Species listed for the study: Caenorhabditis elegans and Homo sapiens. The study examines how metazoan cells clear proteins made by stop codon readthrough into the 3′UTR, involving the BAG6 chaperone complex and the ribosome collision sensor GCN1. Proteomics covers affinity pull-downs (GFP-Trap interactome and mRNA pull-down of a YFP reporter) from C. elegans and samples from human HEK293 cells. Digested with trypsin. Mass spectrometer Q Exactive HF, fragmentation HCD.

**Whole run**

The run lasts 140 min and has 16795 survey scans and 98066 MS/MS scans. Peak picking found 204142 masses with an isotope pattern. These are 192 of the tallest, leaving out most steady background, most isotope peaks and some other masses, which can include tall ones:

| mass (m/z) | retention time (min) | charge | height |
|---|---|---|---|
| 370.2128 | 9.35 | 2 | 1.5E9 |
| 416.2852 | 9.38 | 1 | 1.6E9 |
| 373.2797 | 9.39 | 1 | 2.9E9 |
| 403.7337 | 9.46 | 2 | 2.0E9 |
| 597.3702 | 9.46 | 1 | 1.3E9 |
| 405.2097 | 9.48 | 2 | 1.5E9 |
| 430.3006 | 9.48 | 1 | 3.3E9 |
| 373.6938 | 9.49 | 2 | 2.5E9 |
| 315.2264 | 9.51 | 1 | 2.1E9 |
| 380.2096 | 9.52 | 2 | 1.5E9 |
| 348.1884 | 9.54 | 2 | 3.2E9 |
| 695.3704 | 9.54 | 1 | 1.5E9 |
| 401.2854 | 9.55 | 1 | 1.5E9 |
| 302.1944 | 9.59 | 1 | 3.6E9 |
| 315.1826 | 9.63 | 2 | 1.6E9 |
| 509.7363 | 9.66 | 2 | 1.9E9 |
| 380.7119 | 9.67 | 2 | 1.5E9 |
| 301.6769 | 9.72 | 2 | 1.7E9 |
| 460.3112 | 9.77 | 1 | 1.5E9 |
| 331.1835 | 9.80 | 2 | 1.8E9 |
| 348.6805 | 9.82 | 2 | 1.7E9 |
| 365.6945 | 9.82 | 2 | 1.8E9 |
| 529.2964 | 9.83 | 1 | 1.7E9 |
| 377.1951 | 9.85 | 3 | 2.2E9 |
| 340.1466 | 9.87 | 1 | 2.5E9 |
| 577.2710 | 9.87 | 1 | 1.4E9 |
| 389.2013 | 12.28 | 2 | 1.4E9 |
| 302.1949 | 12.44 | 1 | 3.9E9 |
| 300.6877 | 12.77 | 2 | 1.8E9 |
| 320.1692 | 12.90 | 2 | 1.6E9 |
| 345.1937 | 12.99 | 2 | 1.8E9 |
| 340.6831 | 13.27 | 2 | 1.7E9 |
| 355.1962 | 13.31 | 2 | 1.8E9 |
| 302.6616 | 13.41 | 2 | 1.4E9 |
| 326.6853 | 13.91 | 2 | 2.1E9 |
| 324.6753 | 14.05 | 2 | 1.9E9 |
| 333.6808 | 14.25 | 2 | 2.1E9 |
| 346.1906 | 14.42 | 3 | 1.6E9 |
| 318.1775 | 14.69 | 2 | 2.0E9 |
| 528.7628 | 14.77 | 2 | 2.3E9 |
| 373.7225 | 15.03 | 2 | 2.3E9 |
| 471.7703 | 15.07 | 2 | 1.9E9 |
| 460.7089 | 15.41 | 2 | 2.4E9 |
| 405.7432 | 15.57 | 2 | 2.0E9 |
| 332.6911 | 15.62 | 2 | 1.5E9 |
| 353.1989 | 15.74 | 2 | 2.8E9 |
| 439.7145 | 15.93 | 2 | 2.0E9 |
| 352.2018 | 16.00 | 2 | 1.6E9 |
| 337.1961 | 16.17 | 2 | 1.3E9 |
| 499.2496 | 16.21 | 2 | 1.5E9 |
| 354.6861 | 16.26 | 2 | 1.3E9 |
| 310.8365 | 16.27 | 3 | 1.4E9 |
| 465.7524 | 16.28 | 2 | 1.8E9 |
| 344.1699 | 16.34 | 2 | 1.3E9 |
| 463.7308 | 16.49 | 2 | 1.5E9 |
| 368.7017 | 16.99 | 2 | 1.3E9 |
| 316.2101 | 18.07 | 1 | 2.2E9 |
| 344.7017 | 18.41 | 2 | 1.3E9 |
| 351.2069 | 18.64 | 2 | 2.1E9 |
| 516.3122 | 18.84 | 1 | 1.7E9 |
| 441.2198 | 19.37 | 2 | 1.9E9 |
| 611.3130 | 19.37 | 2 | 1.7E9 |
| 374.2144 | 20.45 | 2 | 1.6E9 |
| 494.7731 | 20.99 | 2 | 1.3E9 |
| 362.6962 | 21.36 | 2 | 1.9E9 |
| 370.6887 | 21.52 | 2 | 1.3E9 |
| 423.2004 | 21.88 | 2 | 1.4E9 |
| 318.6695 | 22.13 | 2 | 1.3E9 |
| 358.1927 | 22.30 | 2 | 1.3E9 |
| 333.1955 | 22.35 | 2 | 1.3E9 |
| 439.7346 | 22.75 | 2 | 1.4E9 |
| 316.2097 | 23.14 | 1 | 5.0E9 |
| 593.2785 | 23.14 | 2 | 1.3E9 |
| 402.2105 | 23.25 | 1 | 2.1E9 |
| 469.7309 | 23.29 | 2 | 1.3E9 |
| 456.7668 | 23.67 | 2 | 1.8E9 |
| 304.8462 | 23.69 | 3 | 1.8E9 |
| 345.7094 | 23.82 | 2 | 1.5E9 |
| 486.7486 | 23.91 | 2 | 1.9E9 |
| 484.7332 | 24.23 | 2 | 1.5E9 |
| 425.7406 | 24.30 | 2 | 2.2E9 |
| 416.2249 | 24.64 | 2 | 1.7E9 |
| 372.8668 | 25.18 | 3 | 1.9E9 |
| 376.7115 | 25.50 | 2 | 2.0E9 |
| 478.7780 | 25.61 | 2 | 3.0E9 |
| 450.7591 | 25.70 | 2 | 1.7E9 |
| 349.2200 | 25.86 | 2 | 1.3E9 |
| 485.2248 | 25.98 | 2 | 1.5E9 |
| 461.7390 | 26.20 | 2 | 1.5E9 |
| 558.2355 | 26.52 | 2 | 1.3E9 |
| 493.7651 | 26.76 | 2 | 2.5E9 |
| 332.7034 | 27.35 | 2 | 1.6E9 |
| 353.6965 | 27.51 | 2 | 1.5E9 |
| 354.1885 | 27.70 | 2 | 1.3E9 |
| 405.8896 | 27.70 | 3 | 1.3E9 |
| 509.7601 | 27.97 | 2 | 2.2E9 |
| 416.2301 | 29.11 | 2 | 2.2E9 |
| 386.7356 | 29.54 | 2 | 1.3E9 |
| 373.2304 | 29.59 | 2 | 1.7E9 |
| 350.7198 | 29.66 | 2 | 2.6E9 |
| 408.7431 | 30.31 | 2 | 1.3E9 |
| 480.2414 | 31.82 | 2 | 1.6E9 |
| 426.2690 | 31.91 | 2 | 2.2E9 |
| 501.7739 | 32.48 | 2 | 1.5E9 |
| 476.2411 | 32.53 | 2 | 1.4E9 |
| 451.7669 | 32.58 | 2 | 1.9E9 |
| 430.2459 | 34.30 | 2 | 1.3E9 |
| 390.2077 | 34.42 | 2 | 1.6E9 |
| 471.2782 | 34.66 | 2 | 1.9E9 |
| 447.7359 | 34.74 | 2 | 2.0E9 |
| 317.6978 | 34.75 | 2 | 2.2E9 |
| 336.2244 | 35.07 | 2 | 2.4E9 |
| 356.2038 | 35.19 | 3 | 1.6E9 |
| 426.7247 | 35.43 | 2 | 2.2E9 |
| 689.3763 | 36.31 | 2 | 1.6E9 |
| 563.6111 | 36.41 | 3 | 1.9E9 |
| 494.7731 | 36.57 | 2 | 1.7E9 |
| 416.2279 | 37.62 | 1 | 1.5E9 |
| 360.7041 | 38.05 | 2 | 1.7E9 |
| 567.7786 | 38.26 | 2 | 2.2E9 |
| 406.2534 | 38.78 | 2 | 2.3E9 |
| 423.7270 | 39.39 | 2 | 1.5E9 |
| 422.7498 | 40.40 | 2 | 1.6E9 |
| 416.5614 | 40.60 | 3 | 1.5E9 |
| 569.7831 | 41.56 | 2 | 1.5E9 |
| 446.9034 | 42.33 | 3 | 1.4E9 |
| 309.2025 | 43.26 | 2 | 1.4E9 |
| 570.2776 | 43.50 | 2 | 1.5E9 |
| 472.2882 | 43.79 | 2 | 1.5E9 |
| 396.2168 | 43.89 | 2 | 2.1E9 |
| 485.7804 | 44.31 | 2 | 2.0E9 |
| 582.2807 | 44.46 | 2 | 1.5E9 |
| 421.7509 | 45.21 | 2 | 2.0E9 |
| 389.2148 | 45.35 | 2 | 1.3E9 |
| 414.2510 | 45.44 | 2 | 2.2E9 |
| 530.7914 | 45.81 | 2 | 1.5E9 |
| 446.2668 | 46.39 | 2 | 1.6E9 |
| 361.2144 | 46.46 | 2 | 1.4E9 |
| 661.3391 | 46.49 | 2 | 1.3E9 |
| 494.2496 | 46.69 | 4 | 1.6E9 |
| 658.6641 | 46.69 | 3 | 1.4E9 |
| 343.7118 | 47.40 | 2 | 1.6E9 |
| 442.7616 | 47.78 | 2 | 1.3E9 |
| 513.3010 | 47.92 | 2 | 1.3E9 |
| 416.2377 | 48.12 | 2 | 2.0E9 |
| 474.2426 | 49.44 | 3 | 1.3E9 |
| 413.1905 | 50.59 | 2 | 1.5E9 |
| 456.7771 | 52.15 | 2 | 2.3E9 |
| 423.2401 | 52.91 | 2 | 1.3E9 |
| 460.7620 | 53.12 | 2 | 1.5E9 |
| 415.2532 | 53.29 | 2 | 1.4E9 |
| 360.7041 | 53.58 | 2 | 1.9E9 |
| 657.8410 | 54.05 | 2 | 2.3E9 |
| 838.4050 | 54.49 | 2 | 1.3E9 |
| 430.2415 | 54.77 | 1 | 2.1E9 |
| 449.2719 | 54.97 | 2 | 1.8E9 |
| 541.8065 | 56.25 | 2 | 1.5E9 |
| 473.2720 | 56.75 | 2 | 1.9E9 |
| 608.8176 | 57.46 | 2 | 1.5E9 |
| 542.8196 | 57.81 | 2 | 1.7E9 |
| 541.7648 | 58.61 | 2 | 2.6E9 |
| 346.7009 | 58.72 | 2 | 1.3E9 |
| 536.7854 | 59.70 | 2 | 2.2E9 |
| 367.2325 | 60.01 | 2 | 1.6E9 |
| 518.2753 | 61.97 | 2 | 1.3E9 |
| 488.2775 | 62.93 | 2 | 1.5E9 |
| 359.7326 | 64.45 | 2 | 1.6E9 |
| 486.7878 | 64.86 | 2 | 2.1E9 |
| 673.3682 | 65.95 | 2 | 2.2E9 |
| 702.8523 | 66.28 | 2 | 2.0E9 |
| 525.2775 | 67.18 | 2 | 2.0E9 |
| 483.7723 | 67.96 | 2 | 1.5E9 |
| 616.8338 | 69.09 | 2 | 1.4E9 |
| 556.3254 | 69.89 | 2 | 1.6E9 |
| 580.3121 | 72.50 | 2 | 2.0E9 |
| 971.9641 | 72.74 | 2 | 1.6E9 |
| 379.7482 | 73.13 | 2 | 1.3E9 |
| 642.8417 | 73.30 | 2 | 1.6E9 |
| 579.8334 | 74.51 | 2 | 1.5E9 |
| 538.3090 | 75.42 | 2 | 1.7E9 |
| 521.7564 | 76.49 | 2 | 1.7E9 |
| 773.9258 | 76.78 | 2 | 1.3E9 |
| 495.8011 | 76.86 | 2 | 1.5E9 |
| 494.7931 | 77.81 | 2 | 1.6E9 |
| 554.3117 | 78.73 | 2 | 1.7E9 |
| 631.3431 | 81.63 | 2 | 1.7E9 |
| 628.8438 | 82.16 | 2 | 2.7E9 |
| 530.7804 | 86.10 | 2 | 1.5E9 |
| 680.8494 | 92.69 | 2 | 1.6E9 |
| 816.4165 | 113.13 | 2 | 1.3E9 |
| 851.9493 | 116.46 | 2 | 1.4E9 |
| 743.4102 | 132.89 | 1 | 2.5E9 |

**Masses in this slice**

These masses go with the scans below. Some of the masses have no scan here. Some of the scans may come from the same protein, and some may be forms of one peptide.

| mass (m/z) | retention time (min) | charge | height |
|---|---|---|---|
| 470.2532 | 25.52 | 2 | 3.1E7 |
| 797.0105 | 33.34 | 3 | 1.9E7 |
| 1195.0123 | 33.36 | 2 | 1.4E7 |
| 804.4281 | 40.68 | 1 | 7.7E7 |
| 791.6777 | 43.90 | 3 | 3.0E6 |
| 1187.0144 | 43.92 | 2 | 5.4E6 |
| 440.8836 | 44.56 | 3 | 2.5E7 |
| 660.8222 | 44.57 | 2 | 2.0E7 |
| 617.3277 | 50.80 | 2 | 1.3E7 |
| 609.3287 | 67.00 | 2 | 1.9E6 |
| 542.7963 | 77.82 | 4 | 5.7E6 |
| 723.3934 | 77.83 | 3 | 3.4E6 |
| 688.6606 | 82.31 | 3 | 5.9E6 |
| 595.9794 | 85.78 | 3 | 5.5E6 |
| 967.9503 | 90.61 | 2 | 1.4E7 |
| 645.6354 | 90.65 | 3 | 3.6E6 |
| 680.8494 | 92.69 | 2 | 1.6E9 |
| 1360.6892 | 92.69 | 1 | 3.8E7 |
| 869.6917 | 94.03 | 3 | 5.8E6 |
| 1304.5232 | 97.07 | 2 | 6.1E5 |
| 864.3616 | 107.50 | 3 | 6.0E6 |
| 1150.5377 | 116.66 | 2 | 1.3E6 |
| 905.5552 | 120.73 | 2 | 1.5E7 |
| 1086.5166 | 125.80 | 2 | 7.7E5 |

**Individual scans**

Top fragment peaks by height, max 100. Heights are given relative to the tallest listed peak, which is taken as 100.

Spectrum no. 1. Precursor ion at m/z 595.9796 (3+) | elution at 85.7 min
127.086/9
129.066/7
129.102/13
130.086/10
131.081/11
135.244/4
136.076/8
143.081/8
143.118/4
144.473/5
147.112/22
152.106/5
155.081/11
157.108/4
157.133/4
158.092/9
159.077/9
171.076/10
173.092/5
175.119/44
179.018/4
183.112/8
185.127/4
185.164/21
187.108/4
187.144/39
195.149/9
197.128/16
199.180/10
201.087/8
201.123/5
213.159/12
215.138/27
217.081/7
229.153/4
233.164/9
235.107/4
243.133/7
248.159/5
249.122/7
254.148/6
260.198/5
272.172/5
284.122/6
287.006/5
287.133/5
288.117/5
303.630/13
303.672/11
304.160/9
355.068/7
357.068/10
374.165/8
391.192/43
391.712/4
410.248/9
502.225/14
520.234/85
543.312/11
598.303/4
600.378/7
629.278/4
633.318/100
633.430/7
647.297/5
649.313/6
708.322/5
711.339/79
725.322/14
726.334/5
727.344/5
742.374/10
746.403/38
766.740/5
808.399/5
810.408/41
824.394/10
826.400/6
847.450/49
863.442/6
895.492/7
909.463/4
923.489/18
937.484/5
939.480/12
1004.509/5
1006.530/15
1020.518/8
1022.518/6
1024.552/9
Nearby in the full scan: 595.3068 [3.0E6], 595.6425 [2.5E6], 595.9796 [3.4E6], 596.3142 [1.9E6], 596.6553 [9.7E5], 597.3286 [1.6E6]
Proposed peptide: none found

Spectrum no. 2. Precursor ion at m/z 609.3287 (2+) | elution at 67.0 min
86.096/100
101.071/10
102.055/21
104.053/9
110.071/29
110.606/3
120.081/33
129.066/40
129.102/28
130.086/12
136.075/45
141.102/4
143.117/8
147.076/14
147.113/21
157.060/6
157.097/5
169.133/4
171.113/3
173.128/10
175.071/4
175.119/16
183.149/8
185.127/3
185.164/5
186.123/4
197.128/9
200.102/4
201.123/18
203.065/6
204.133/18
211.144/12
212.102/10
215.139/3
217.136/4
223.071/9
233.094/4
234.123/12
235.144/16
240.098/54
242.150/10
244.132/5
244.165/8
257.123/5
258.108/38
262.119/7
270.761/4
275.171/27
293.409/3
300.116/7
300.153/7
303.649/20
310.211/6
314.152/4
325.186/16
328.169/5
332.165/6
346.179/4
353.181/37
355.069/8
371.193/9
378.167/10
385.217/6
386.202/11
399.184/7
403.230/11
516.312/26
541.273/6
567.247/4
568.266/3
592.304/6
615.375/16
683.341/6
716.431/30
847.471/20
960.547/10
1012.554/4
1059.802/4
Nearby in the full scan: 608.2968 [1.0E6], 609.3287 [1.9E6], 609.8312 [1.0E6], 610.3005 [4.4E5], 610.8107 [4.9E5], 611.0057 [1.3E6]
Proposed peptide: EQLMTVLQAGK
Estimated probability: 0.99
Lower-ranked matches: -
Protein: Myb-binding protein 1A (MYBBP1A, Q9BQG0, Homo sapiens)
Assignments: 86.10 immonium L/I; 101.07 immonium Q; 102.06 a1; 104.05 immonium M; 129.07 AG internal; 129.10 y1-H2O; 130.09 y1-NH3; 147.11 y1; 173.13 TV-CO internal; 186.12 y2-H2O; 200.10 QA internal; 201.12 TV internal; 204.13 y2; 233.09 MT internal; 240.10 b2-H2O; 242.15 QL internal; 257.12 QAG internal; 258.11 b2; 275.17 y3; 314.15 MTV-H2O internal; 328.17 LMT-H2O internal; 332.17 MTV internal; 346.18 LMT internal; 353.18 b3-H2O; 371.19 b3; 385.22 y4-H2O; 386.20 y4-NH3; 403.23 y4; 516.31 y5; 615.38 y6; 716.43 y7; 847.47 y8; 960.55 y9

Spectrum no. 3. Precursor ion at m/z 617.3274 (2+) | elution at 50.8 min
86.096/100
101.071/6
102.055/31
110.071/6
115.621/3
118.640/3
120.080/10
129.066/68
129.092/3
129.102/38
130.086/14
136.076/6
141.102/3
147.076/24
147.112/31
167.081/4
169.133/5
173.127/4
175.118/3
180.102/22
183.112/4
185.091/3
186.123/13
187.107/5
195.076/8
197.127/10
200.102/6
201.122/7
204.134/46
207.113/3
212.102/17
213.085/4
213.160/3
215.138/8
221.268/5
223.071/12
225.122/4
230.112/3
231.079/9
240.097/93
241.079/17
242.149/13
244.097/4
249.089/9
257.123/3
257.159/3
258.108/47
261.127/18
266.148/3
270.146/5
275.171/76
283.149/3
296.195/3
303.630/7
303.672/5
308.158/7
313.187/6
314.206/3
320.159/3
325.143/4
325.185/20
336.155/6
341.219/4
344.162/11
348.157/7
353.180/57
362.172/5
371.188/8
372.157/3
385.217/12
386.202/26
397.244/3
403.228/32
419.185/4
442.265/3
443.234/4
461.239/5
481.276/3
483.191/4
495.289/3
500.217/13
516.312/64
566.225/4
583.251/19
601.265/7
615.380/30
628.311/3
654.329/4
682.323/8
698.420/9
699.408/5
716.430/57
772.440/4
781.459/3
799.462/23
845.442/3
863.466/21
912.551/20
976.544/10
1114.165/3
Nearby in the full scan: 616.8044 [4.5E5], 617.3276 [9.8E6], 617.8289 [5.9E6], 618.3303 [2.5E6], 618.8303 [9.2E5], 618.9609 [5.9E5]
Against scan 2, the neutral mass is about 16.00 Da heavier. Shared peaks include scan 2's b3, y1, y2, y3, y4, y5, y6 and y7. Moved by the same mass: scan 2's y8 to 863.47, y9 to 976.54.
Proposed peptide: EQLM(ox)TVLQAGK
Estimated probability: 0.99
Lower-ranked matches: -
Protein: Myb-binding protein 1A (MYBBP1A, Q9BQG0, Homo sapiens)
Assignments: 86.10 immonium L/I; 101.07 immonium Q; 102.06 a1; 129.07 AG internal; 129.10 y1-H2O; 130.09 y1-NH3; 147.11 y1; 173.13 TV-CO internal; 183.11 TV-H2O internal; 186.12 y2-H2O; 187.11 y2-NH3; 200.10 QA internal; 201.12 TV internal; 204.13 y2; 213.16 VL internal; 230.11 a2; 231.08 M(ox)T-H2O internal; 240.10 b2-H2O; 241.08 b2-NH3; 242.15 QL internal; 249.09 M(ox)T internal; 257.12 QAG internal; 257.16 y3-H2O; 258.11 b2; 261.13 LM(ox) internal; 275.17 y3; 296.20 TVL-H2O internal; 313.19 LQA internal; 314.21 TVL internal; 341.22 VLQ internal; 344.16 LM(ox)T-H2O internal; 348.16 M(ox)TV internal; 353.18 b3-H2O; 362.17 LM(ox)T internal; 371.19 b3; 385.22 y4-H2O; 386.20 y4-NH3; 403.23 y4; 442.27 TVLQ internal; 461.24 LM(ox)TV internal; 500.22 b4-H2O; 516.31 y5; 601.27 b5-H2O; 615.38 y6; 698.42 y7-H2O; 699.41 y7-NH3; 716.43 y7; 799.46 y8-CH4SO; 863.47 y8; 912.55 y9-CH4SO; 976.54 y9

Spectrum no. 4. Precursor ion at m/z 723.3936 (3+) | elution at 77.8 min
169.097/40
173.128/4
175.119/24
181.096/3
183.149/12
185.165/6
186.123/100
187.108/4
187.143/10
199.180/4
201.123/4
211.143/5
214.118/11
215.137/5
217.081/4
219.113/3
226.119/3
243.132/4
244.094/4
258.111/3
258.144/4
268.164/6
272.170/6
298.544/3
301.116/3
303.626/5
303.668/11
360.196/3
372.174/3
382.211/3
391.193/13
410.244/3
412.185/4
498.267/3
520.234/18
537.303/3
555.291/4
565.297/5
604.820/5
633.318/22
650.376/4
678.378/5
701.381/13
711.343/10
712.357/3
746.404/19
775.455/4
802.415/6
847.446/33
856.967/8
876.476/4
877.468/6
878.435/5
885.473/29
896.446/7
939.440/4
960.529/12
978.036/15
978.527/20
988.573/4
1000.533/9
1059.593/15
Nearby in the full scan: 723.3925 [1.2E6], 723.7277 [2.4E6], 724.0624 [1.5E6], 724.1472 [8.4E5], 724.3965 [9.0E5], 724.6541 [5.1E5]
Proposed peptide: NVK(cam)GPVREGDVLTLLESER
Estimated probability: 0.75
Lower-ranked matches: -
Protein: Small ribosomal subunit protein eS28 (RPS28, P62857, Homo sapiens), if the peptide is right
Assignments: 175.12 y1; 186.12 a2; 187.14 LT-CO internal; 214.12 b2; 215.14 LT internal; 217.08 ES internal; 243.13 LE internal; 382.21 b3-NH3; 391.19 y3; 520.23 y4; 555.29 b10(2+); 604.82 b11(2+); 633.32 y5; 746.40 y6; 847.45 y7; 856.97 y15(2+); 876.48 y16-H2O(2+); 885.47 y16(2+); 960.53 y8; 978.04 y17(2+); 1059.59 y9

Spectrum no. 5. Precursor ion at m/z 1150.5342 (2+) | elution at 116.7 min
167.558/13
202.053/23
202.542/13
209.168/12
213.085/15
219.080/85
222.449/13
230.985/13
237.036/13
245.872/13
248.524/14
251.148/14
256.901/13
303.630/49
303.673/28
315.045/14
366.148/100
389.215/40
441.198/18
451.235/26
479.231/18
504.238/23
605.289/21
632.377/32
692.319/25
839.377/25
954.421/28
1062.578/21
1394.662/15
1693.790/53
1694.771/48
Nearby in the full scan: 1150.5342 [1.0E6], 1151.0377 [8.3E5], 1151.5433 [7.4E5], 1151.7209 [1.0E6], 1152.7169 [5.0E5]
Proposed peptide: AM(ox)FLQPDLDSLVDFSTN(deam)NQK
Estimated probability: 0.95
Lower-ranked matches: -
Protein: Myb-binding protein 1A (MYBBP1A, Q9BQG0, Homo sapiens)
Assignments: 213.09 PD internal; 219.08 b2; 366.15 b3; 389.22 y3; 441.20 PDLD internal; 451.24 a4; 479.23 b4; 504.24 y4; 605.29 y5; 692.32 y6; 954.42 y8; 1693.79 y15

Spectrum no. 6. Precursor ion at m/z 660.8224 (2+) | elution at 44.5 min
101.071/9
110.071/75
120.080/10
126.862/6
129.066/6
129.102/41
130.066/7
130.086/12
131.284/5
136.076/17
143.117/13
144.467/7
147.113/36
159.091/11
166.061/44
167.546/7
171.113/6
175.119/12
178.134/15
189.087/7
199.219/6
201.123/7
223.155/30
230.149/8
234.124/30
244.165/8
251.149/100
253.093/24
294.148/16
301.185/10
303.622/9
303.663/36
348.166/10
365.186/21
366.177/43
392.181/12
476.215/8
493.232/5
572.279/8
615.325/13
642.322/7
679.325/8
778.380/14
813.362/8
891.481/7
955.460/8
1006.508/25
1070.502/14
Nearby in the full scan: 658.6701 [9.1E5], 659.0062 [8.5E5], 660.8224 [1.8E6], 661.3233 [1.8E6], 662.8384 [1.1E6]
Proposed peptide: LHDLYWQAM(ox)K
Estimated probability: 0.99
Lower-ranked matches: -
Protein: Myb-binding protein 1A (MYBBP1A, Q9BQG0, Homo sapiens)
Assignments: 101.07 immonium Q; 110.07 immonium H; 129.10 y1-H2O; 130.09 y1-NH3; 136.08 immonium Y; 147.11 y1; 159.09 immonium W; 223.16 a2; 230.15 y2-CH4SO; 251.15 b2; 253.09 HD internal; 294.15 y2; 301.19 y3-CH4SO; 348.17 b3-H2O; 365.19 y3; 366.18 b3; 392.18 DLY internal; 476.22 y4-NH3; 615.33 y5-CH4SO; 642.32 b5; 679.33 y5; 955.46 y7; 1070.50 y8

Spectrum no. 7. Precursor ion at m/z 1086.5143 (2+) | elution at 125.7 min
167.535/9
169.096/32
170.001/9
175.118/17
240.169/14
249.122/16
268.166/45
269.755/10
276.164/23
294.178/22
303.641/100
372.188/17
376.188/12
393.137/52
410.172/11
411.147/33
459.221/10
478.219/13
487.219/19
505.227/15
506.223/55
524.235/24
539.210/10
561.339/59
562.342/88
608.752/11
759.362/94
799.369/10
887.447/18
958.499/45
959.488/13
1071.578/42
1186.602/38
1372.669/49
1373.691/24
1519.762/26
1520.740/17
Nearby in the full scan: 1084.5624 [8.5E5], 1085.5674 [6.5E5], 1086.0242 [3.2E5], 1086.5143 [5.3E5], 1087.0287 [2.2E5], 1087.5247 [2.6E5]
Proposed peptide: EFLDFFWDIAKPEQETR selected as M+1
Estimated probability: 0.75
Lower-ranked matches: -
Protein: Myb-binding protein 1A (MYBBP1A, Q9BQG0, Homo sapiens), if the peptide is right
Assignments: 175.12 y1; 249.12 a2; 276.16 y2; 372.19 b3-H2O; 376.19 FLD internal; 410.17 DFF internal; 487.22 b4-H2O; 505.23 b4; 759.36 y6; 799.37 b6; 887.45 y7; 958.50 y8; 1071.58 y9; 1186.60 y10; 1372.67 y11; 1519.76 y12

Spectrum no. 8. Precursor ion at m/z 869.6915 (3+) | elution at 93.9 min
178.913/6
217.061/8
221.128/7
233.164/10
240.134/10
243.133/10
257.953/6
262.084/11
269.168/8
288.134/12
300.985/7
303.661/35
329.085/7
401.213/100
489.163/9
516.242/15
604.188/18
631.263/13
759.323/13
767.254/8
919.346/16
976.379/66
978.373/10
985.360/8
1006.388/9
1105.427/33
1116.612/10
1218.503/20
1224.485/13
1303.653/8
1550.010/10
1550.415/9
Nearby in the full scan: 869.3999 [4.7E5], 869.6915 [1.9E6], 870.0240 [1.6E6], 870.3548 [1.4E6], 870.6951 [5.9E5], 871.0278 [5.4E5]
Proposed peptide: FAPEM(ox)DDYVGTFLEGC(cam)QDDPER
Estimated probability: 0.90
Lower-ranked matches: -
Protein: Myb-binding protein 1A (MYBBP1A, Q9BQG0, Homo sapiens)
Assignments: 243.13 LE internal; 401.21 y3; 489.16 PEM(ox)D internal; 516.24 y4; 604.19 PEM(ox)DD internal; 631.26 y5; 759.32 y6; 767.25 PEM(ox)DDY internal; 919.35 y7; 976.38 y8; 985.36 b8; 1105.43 y9; 1218.50 y10; 1224.49 b11-H2O

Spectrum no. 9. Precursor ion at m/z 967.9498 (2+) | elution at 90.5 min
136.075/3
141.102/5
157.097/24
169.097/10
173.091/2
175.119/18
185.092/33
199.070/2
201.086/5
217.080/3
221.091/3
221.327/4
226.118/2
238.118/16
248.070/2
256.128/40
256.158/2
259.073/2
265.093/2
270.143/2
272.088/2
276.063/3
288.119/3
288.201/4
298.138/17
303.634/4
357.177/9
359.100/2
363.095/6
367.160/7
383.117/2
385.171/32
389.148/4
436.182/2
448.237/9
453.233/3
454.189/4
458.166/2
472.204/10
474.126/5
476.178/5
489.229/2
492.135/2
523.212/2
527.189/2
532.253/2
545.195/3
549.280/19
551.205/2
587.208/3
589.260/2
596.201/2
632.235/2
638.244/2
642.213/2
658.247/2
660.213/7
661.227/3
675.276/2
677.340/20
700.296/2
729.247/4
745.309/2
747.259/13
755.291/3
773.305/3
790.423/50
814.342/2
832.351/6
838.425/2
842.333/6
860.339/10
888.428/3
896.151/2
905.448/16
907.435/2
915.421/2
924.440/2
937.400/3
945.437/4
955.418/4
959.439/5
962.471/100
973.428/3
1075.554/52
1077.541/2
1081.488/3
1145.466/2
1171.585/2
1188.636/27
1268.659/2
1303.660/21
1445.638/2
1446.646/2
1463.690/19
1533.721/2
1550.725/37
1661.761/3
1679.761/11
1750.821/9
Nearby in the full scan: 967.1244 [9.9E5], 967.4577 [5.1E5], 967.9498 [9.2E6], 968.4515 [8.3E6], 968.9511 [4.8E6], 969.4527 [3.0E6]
Proposed peptide: SPAESC(cam)DLLGDIQTC(cam)IR
Estimated probability: 0.99
Lower-ranked matches: -
Protein: Myb-binding protein 1A (MYBBP1A, Q9BQG0, Homo sapiens)
Assignments: 141.10 PA-CO internal; 157.10 a2; 169.10 PA internal; 173.09 AE-CO internal; 175.12 y1; 185.09 b2; 199.07 ES-H2O internal; 201.09 AE internal; 217.08 ES internal; 238.12 b3-H2O; 248.07 SC(cam) internal; 256.13 b3; 276.06 C(cam)D internal; 288.12 AES internal; 288.20 y2; 298.14 PAE internal; 357.18 a4; 363.10 SC(cam)D internal; 367.16 b4-H2O; 385.17 b4; 389.15 C(cam)DL internal; 448.24 y3; 454.19 b5-H2O; 472.20 b5; 476.18 SC(cam)DL internal; 492.14 ESC(cam)D internal; 532.25 y4-NH3; 549.28 y4; 632.24 b6; 677.34 y5; 729.25 b7-H2O; 747.26 b7; 790.42 y6; 832.35 a8; 842.33 b8-H2O; 860.34 b8; 888.43 y7-NH3; 905.45 y7; 915.42 y16-H2O(2+); 924.44 y16(2+); 945.44 y8-NH3; 955.42 b9-H2O; 959.44 parent-NH3(2+); 962.47 y8; 973.43 b9; 1075.55 y9; 1145.47 b11; 1188.64 y10; 1303.66 y11; 1463.69 y12; 1550.73 y13; 1661.76 y14-H2O; 1679.76 y14; 1750.82 y15

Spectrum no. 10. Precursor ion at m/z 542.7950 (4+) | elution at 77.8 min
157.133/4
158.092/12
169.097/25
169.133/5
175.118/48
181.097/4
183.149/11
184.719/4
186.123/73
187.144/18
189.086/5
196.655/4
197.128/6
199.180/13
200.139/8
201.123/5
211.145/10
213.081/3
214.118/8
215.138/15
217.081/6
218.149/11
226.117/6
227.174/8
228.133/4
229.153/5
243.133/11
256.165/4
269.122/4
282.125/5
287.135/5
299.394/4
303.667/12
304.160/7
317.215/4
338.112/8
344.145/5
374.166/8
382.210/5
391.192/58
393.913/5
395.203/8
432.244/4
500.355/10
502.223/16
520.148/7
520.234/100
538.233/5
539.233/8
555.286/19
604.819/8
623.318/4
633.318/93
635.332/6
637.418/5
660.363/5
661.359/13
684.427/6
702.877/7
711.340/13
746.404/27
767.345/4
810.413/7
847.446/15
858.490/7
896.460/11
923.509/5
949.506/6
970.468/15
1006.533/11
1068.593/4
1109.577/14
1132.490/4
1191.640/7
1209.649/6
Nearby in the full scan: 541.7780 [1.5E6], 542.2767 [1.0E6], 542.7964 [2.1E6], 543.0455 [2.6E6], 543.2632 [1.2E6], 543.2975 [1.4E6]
Proposed peptide: NVK(cam)GPVREGDVLTLLESER
Estimated probability: 0.60
Lower-ranked matches: (cam)-NVKGPVREGDVLTLLESER - 0.05
Protein: Small ribosomal subunit protein eS28 (RPS28, P62857, Homo sapiens), if the peptide is right
Assignments for the leading candidate: 158.09 y1-NH3; 169.13 PV-CO internal; 175.12 y1; 186.12 a2; 187.14 LT-CO internal; 189.09 ES-CO internal; 197.13 PV internal; 199.18 LL-CO internal; 214.12 b2; 215.14 LT internal; 217.08 ES internal; 227.17 LL internal; 243.13 LE internal; 287.14 y2-NH3; 304.16 y2; 374.17 y3-NH3; 382.21 b3-NH3; 391.19 y3; 502.22 y4-H2O; 520.23 y4; 555.29 b10(2+); 604.82 b11(2+); 633.32 y5; 661.36 b12(2+); 702.88 b13-H2O(2+); 746.40 y6; 847.45 y7

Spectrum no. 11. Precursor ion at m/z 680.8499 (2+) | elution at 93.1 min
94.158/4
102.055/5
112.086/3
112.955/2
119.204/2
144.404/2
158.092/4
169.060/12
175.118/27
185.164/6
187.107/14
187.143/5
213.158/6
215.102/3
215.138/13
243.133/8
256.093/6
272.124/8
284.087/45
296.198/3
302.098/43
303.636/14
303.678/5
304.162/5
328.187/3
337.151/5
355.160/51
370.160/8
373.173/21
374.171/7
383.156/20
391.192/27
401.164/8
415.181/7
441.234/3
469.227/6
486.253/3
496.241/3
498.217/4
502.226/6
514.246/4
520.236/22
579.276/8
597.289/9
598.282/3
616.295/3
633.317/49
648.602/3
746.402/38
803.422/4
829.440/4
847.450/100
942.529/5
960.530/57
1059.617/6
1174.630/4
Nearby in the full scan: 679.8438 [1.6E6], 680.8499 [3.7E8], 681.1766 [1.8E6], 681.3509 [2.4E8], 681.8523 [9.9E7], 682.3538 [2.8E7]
Proposed peptide: EGDVLTLLESER
Estimated probability: 0.99
Lower-ranked matches: -
Protein: Small ribosomal subunit protein eS28 (RPS28, P62857, Homo sapiens)
Assignments: 102.06 a1; 112.09 immonium R-NH3; 158.09 y1-NH3; 169.06 b2-H2O; 175.12 y1; 185.16 VL-CO internal; 187.11 DV-CO internal; 187.14 LT-CO internal; 213.16 VL internal; 215.10 DV internal; 215.14 LT internal; 243.13 LE internal; 272.12 GDV internal; 284.09 b3-H2O; 302.10 b3; 304.16 y2; 328.19 DVL internal; 373.17 a4; 374.17 y3-NH3; 383.16 b4-H2O; 391.19 y3; 401.16 b4; 486.25 a5; 496.24 b5-H2O; 502.23 y4-H2O; 514.25 b5; 520.24 y4; 597.29 b6-H2O; 616.30 y5-NH3; 633.32 y5; 746.40 y6; 829.44 y7-H2O; 847.45 y7; 942.53 y8-H2O; 960.53 y8; 1059.62 y9; 1174.63 y10

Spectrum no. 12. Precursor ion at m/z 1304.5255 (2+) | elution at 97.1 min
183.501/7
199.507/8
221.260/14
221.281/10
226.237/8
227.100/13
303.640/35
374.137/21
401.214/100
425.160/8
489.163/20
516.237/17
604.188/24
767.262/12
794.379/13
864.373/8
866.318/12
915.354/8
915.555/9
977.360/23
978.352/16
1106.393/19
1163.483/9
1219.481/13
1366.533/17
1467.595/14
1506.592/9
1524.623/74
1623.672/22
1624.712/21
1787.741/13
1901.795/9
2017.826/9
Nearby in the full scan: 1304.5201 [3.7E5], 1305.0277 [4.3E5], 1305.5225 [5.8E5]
Compared with scan 8, this peptide measures about 0.98 Da heavier. Shared peaks include scan 8's y3 and y4. Shifted by that mass: scan 8's y8 to 977.36, y9 to 1106.39, y10 to 1219.48.
Proposed peptide: FAPEM(ox)DDYVGTFLEGC(cam)Q(deam)DDPER
Estimated probability: 0.85
Lower-ranked matches: -
Protein: Myb-binding protein 1A (MYBBP1A, Q9BQG0, Homo sapiens)
Assignments: 227.10 PE internal; 374.14 PEM(ox) internal; 401.21 y3; 489.16 PEM(ox)D internal; 516.24 y4; 604.19 PEM(ox)DD internal; 977.36 y8; 1106.39 y9; 1219.48 y10; 1366.53 y11; 1467.60 y12; 1506.59 y13-H2O; 1524.62 y13; 1623.67 y14; 1624.71 b15-CH4SO; 1901.80 y16

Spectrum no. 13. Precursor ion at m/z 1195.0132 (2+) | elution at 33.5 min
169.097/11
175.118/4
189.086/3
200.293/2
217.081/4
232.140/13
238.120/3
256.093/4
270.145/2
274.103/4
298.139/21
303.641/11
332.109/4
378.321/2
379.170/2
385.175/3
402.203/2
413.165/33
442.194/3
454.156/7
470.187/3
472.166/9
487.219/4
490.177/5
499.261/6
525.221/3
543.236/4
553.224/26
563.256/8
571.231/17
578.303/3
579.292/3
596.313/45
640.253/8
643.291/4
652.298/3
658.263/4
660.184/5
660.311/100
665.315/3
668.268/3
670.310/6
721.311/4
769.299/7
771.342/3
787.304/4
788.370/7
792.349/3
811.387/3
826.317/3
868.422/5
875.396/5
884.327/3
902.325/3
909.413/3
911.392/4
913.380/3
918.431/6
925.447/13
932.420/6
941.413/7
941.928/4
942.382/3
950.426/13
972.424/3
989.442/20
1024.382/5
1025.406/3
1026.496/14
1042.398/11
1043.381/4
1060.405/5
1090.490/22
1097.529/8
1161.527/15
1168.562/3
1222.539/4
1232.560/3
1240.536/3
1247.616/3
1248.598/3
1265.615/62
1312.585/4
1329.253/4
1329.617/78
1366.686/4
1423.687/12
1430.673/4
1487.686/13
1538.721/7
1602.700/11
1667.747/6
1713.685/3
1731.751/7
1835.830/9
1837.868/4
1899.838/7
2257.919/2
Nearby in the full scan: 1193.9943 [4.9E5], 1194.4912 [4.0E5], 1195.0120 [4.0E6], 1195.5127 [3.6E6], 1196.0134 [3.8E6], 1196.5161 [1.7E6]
Proposed peptide: SEDGTPAEDGTPAATGGSQPPSM(ox)GR
Estimated probability: 0.99
Lower-ranked matches: -
Protein: Myb-binding protein 1A (MYBBP1A, Q9BQG0, Homo sapiens)
Assignments: 169.10 PA internal; 175.12 y1; 189.09 a2; 217.08 b2; 232.14 y2; 256.09 DGT-H2O internal; 270.15 TPA internal; 274.10 DGT internal; 298.14 PAE internal; 332.11 b3; 379.17 y3; 413.17 PAED internal; 470.19 PAEDG internal; 472.17 b5-H2O; 490.18 b5; 499.26 y5-CH4SO; 563.26 y5; 571.23 PAEDGT internal; 596.31 y6-CH4SO; 640.25 b7-H2O; 643.29 y6-NH3; 658.26 b7; 660.31 y6; 665.32 y14(2+); 769.30 b8-H2O; 771.34 y7-NH3; 787.30 b8; 788.37 y7; 868.42 y9-CH4SO; 875.40 y8; 884.33 b9-H2O; 902.33 b9; 918.43 y20-CH4SO(2+); 925.45 y10-CH4SO; 932.42 y9; 941.41 y20-H2O(2+); 950.43 y20(2+); 972.42 y10-NH3; 989.44 y10; 1026.50 y11-CH4SO; 1042.40 b11-H2O; 1060.41 b11; 1090.49 y11; 1097.53 y12-CH4SO; 1161.53 y12; 1168.56 y13-CH4SO; 1232.56 y13; 1265.62 y14-CH4SO; 1312.59 y14-NH3; 1329.62 y14; 1423.69 y16-CH4SO; 1430.67 y15; 1487.69 y16; 1538.72 y17-CH4SO; 1602.70 y17; 1667.75 y18-CH4SO; 1731.75 y18; 1899.84 y20

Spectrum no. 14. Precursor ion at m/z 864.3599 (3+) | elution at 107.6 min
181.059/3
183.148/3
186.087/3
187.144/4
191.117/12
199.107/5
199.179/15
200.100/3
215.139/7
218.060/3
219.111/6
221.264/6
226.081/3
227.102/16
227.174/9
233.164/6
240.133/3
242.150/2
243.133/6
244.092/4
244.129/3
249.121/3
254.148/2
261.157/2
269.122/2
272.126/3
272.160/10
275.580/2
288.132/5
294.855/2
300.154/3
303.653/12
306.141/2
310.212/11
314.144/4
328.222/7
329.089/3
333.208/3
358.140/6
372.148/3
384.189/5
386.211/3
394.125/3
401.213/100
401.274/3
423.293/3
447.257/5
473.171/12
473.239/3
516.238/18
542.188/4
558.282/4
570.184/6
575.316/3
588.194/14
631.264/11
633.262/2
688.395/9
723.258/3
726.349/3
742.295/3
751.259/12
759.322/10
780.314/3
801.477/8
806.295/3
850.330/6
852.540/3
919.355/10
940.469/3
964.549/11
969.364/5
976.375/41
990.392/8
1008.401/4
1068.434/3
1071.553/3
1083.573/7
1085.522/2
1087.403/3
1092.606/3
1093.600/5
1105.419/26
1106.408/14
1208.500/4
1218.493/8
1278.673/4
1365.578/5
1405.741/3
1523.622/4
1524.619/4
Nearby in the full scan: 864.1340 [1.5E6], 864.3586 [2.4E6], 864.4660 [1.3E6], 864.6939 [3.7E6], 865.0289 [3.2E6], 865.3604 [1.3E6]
Relative to scan 8, this peptide measures about 15.99 Da lighter. Shared peaks include scan 8's y3, y4, y5, y6, y7, y8, y9 and y10. Shifted by that mass: scan 8's b8 to 969.36.
Proposed peptide: FAPEMDDYVGTFLEGC(cam)QDDPER
Estimated probability: 0.99
Lower-ranked matches: -
Protein: Myb-binding protein 1A (MYBBP1A, Q9BQG0, Homo sapiens)
Assignments: 191.12 a2; 199.11 PE-CO internal; 215.14 LE-CO internal; 218.06 GC(cam) internal; 219.11 b2; 227.10 PE internal; 233.16 FL-CO internal; 243.13 LE internal; 244.09 QD internal; 249.12 TF internal; 261.16 FL internal; 288.13 GTF-H2O internal; 300.15 LEG internal; 306.14 GTF internal; 358.14 PEM internal; 384.19 y3-NH3; 394.13 DDY internal; 401.21 y3; 516.24 y4; 588.19 PEMDD internal; 631.26 y5; 742.30 y6-NH3; 751.26 PEMDDY internal; 759.32 y6; 806.30 b7; 919.36 y7; 969.36 b8; 976.38 y8; 1008.40 y17(2+); 1068.43 b9; 1087.40 y9-H2O; 1105.42 y9; 1208.50 b11-H2O; 1218.49 y10; 1365.58 y11; 1523.62 y13; 1524.62 y13 isotope
Probably mixed in: IITITGTQDQIQNAQYLLQNSVK, charge 3, m/z 863.80; its peaks: 227.17 b2; 328.22 b3; 333.21 y3; 447.26 y4; 688.40 y6; 801.48 y7; 1405.74 y12

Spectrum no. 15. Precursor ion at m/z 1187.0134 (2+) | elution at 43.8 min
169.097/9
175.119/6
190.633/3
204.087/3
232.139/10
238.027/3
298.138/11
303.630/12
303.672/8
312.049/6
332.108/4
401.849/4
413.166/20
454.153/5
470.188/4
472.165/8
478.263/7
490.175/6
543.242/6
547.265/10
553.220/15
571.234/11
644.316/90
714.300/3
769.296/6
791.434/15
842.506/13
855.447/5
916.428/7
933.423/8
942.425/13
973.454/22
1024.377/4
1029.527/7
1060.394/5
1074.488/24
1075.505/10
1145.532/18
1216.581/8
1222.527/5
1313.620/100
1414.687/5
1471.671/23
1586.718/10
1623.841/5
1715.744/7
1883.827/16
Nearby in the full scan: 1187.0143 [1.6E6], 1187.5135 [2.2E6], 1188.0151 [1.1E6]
Against scan 13, the neutral mass is about 16.00 Da lighter. Shared peaks include that scan's b3, b5, b11, y1 and y2. Moved by the same mass: that scan's y5 to 547.27, y6 to 644.32, y9 to 916.43, y10 to 973.45, y11 to 1074.49.
Proposed peptide: SEDGTPAEDGTPAATGGSQPPSMGR
Estimated probability: 0.99
Lower-ranked matches: -
Protein: Myb-binding protein 1A (MYBBP1A, Q9BQG0, Homo sapiens)
Assignments: 169.10 PA internal; 175.12 y1; 232.14 y2; 298.14 PAE internal; 332.11 b3; 413.17 PAED internal; 470.19 PAEDG internal; 472.17 b5-H2O; 490.18 b5; 547.27 y5; 571.23 PAEDGT internal; 644.32 y6; 769.30 b8-H2O; 916.43 y9; 933.42 y20-H2O(2+); 942.43 y20(2+); 973.45 y10; 1060.39 b11; 1074.49 y11; 1145.53 y12; 1216.58 y13; 1313.62 y14; 1414.69 y15; 1471.67 y16; 1586.72 y17; 1715.74 y18; 1883.83 y20

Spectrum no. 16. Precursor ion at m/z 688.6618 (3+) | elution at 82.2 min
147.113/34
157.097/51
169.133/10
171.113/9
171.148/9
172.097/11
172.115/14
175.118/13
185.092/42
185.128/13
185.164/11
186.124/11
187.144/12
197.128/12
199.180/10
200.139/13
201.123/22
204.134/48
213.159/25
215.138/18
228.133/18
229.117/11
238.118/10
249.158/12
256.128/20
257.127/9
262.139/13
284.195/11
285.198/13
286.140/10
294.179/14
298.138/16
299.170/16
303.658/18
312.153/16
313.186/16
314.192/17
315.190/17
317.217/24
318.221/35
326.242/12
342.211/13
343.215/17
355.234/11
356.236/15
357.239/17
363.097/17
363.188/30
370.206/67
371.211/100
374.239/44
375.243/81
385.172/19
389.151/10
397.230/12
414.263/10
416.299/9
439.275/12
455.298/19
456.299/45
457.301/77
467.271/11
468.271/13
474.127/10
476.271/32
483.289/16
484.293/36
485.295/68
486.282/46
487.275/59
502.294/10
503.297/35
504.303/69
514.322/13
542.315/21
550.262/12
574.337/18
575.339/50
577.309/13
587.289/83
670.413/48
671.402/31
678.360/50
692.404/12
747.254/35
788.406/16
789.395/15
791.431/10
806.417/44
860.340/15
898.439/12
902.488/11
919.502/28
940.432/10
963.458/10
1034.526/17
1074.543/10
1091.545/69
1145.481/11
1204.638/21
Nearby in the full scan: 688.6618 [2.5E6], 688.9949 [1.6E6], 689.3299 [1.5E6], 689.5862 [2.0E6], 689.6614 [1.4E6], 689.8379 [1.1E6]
Relative to scan 9, this peptide measures about 129.08 Da heavier. The peaks in common include that scan's b2, b3, b4, b7, b8 and b11. Shifted by that mass: scan 9's y3 to 577.31 (y4 here), y4 to 678.36 (y5 here), y5 to 806.42 (y6 here), y6 to 919.50 (y7 here), y7 to 1034.53 (y8 here).
Proposed peptide: SPAESC(cam)DLLGDIQTC(cam)IR(cit)K
Estimated probability: 0.90
Lower-ranked matches: -
Protein: Myb-binding protein 1A (MYBBP1A, Q9BQG0, Homo sapiens)
Assignments: 147.11 y1; 157.10 a2; 185.09 b2; 228.13 a3; 238.12 b3-H2O; 256.13 b3; 284.20 LLG internal; 286.14 LGD internal; 298.14 PAE internal; 363.10 SC(cam)D internal; 385.17 b4; 389.15 C(cam)DL internal; 577.31 y4; 678.36 y5; 747.25 b7; 788.41 y6-H2O; 789.40 y6-NH3; 806.42 y6; 860.34 b8; 902.49 y7-NH3; 919.50 y7; 940.43 y16(2+); 1034.53 y8; 1074.54 y9-NH3; 1091.55 y9; 1145.48 b11; 1204.64 y10

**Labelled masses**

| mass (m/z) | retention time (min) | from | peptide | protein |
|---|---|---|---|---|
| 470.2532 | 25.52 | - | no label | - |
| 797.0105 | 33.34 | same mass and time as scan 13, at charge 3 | SEDGTPAEDGTPAATGGSQPPSM(ox)GR | MYBBP1A |
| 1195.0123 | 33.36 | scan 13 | SEDGTPAEDGTPAATGGSQPPSM(ox)GR | MYBBP1A |
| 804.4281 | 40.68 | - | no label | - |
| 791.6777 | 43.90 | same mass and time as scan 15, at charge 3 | SEDGTPAEDGTPAATGGSQPPSMGR | MYBBP1A |
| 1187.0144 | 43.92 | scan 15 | SEDGTPAEDGTPAATGGSQPPSMGR | MYBBP1A |
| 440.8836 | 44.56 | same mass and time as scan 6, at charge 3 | LHDLYWQAM(ox)K | MYBBP1A |
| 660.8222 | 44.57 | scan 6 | LHDLYWQAM(ox)K | MYBBP1A |
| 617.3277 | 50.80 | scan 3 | EQLM(ox)TVLQAGK | MYBBP1A |
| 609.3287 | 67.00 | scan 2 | EQLMTVLQAGK | MYBBP1A |
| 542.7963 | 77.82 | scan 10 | NVK(cam)GPVREGDVLTLLESER (uncertain) | RPS28, if the peptide is right |
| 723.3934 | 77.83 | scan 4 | NVK(cam)GPVREGDVLTLLESER (uncertain) | RPS28, if the peptide is right |
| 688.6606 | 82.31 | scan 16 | SPAESC(cam)DLLGDIQTC(cam)IR(cit)K | MYBBP1A |
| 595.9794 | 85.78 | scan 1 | no label | - |
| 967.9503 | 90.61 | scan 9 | SPAESC(cam)DLLGDIQTC(cam)IR | MYBBP1A |
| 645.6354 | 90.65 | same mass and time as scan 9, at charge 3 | SPAESC(cam)DLLGDIQTC(cam)IR | MYBBP1A |
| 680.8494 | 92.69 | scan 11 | EGDVLTLLESER | RPS28 |
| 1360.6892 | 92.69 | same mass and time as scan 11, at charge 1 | EGDVLTLLESER | RPS28 |
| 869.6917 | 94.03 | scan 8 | FAPEM(ox)DDYVGTFLEGC(cam)QDDPER | MYBBP1A |
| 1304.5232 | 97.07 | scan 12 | FAPEM(ox)DDYVGTFLEGC(cam)Q(deam)DDPER | MYBBP1A |
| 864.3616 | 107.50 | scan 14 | FAPEMDDYVGTFLEGC(cam)QDDPER | MYBBP1A |
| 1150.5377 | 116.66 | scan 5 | AM(ox)FLQPDLDSLVDFSTN(deam)NQK | MYBBP1A |
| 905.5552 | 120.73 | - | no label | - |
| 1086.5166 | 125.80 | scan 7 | EFLDFFWDIAKPEQETR selected as M+1 (uncertain) | MYBBP1A, if the peptide is right |

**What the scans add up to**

- Scans 2, 3, 5, 6, 8, 9, 12, 13, 14, 15 and 16: 7 peptides of Myb-binding protein 1A (MYBBP1A, Q9BQG0, Homo sapiens). These scans cover residues 348-369, 412-431, 609-626, 758-768, 1131-1140 and 1186-1210 of its 1328 residues. Scan 7 may belong here too.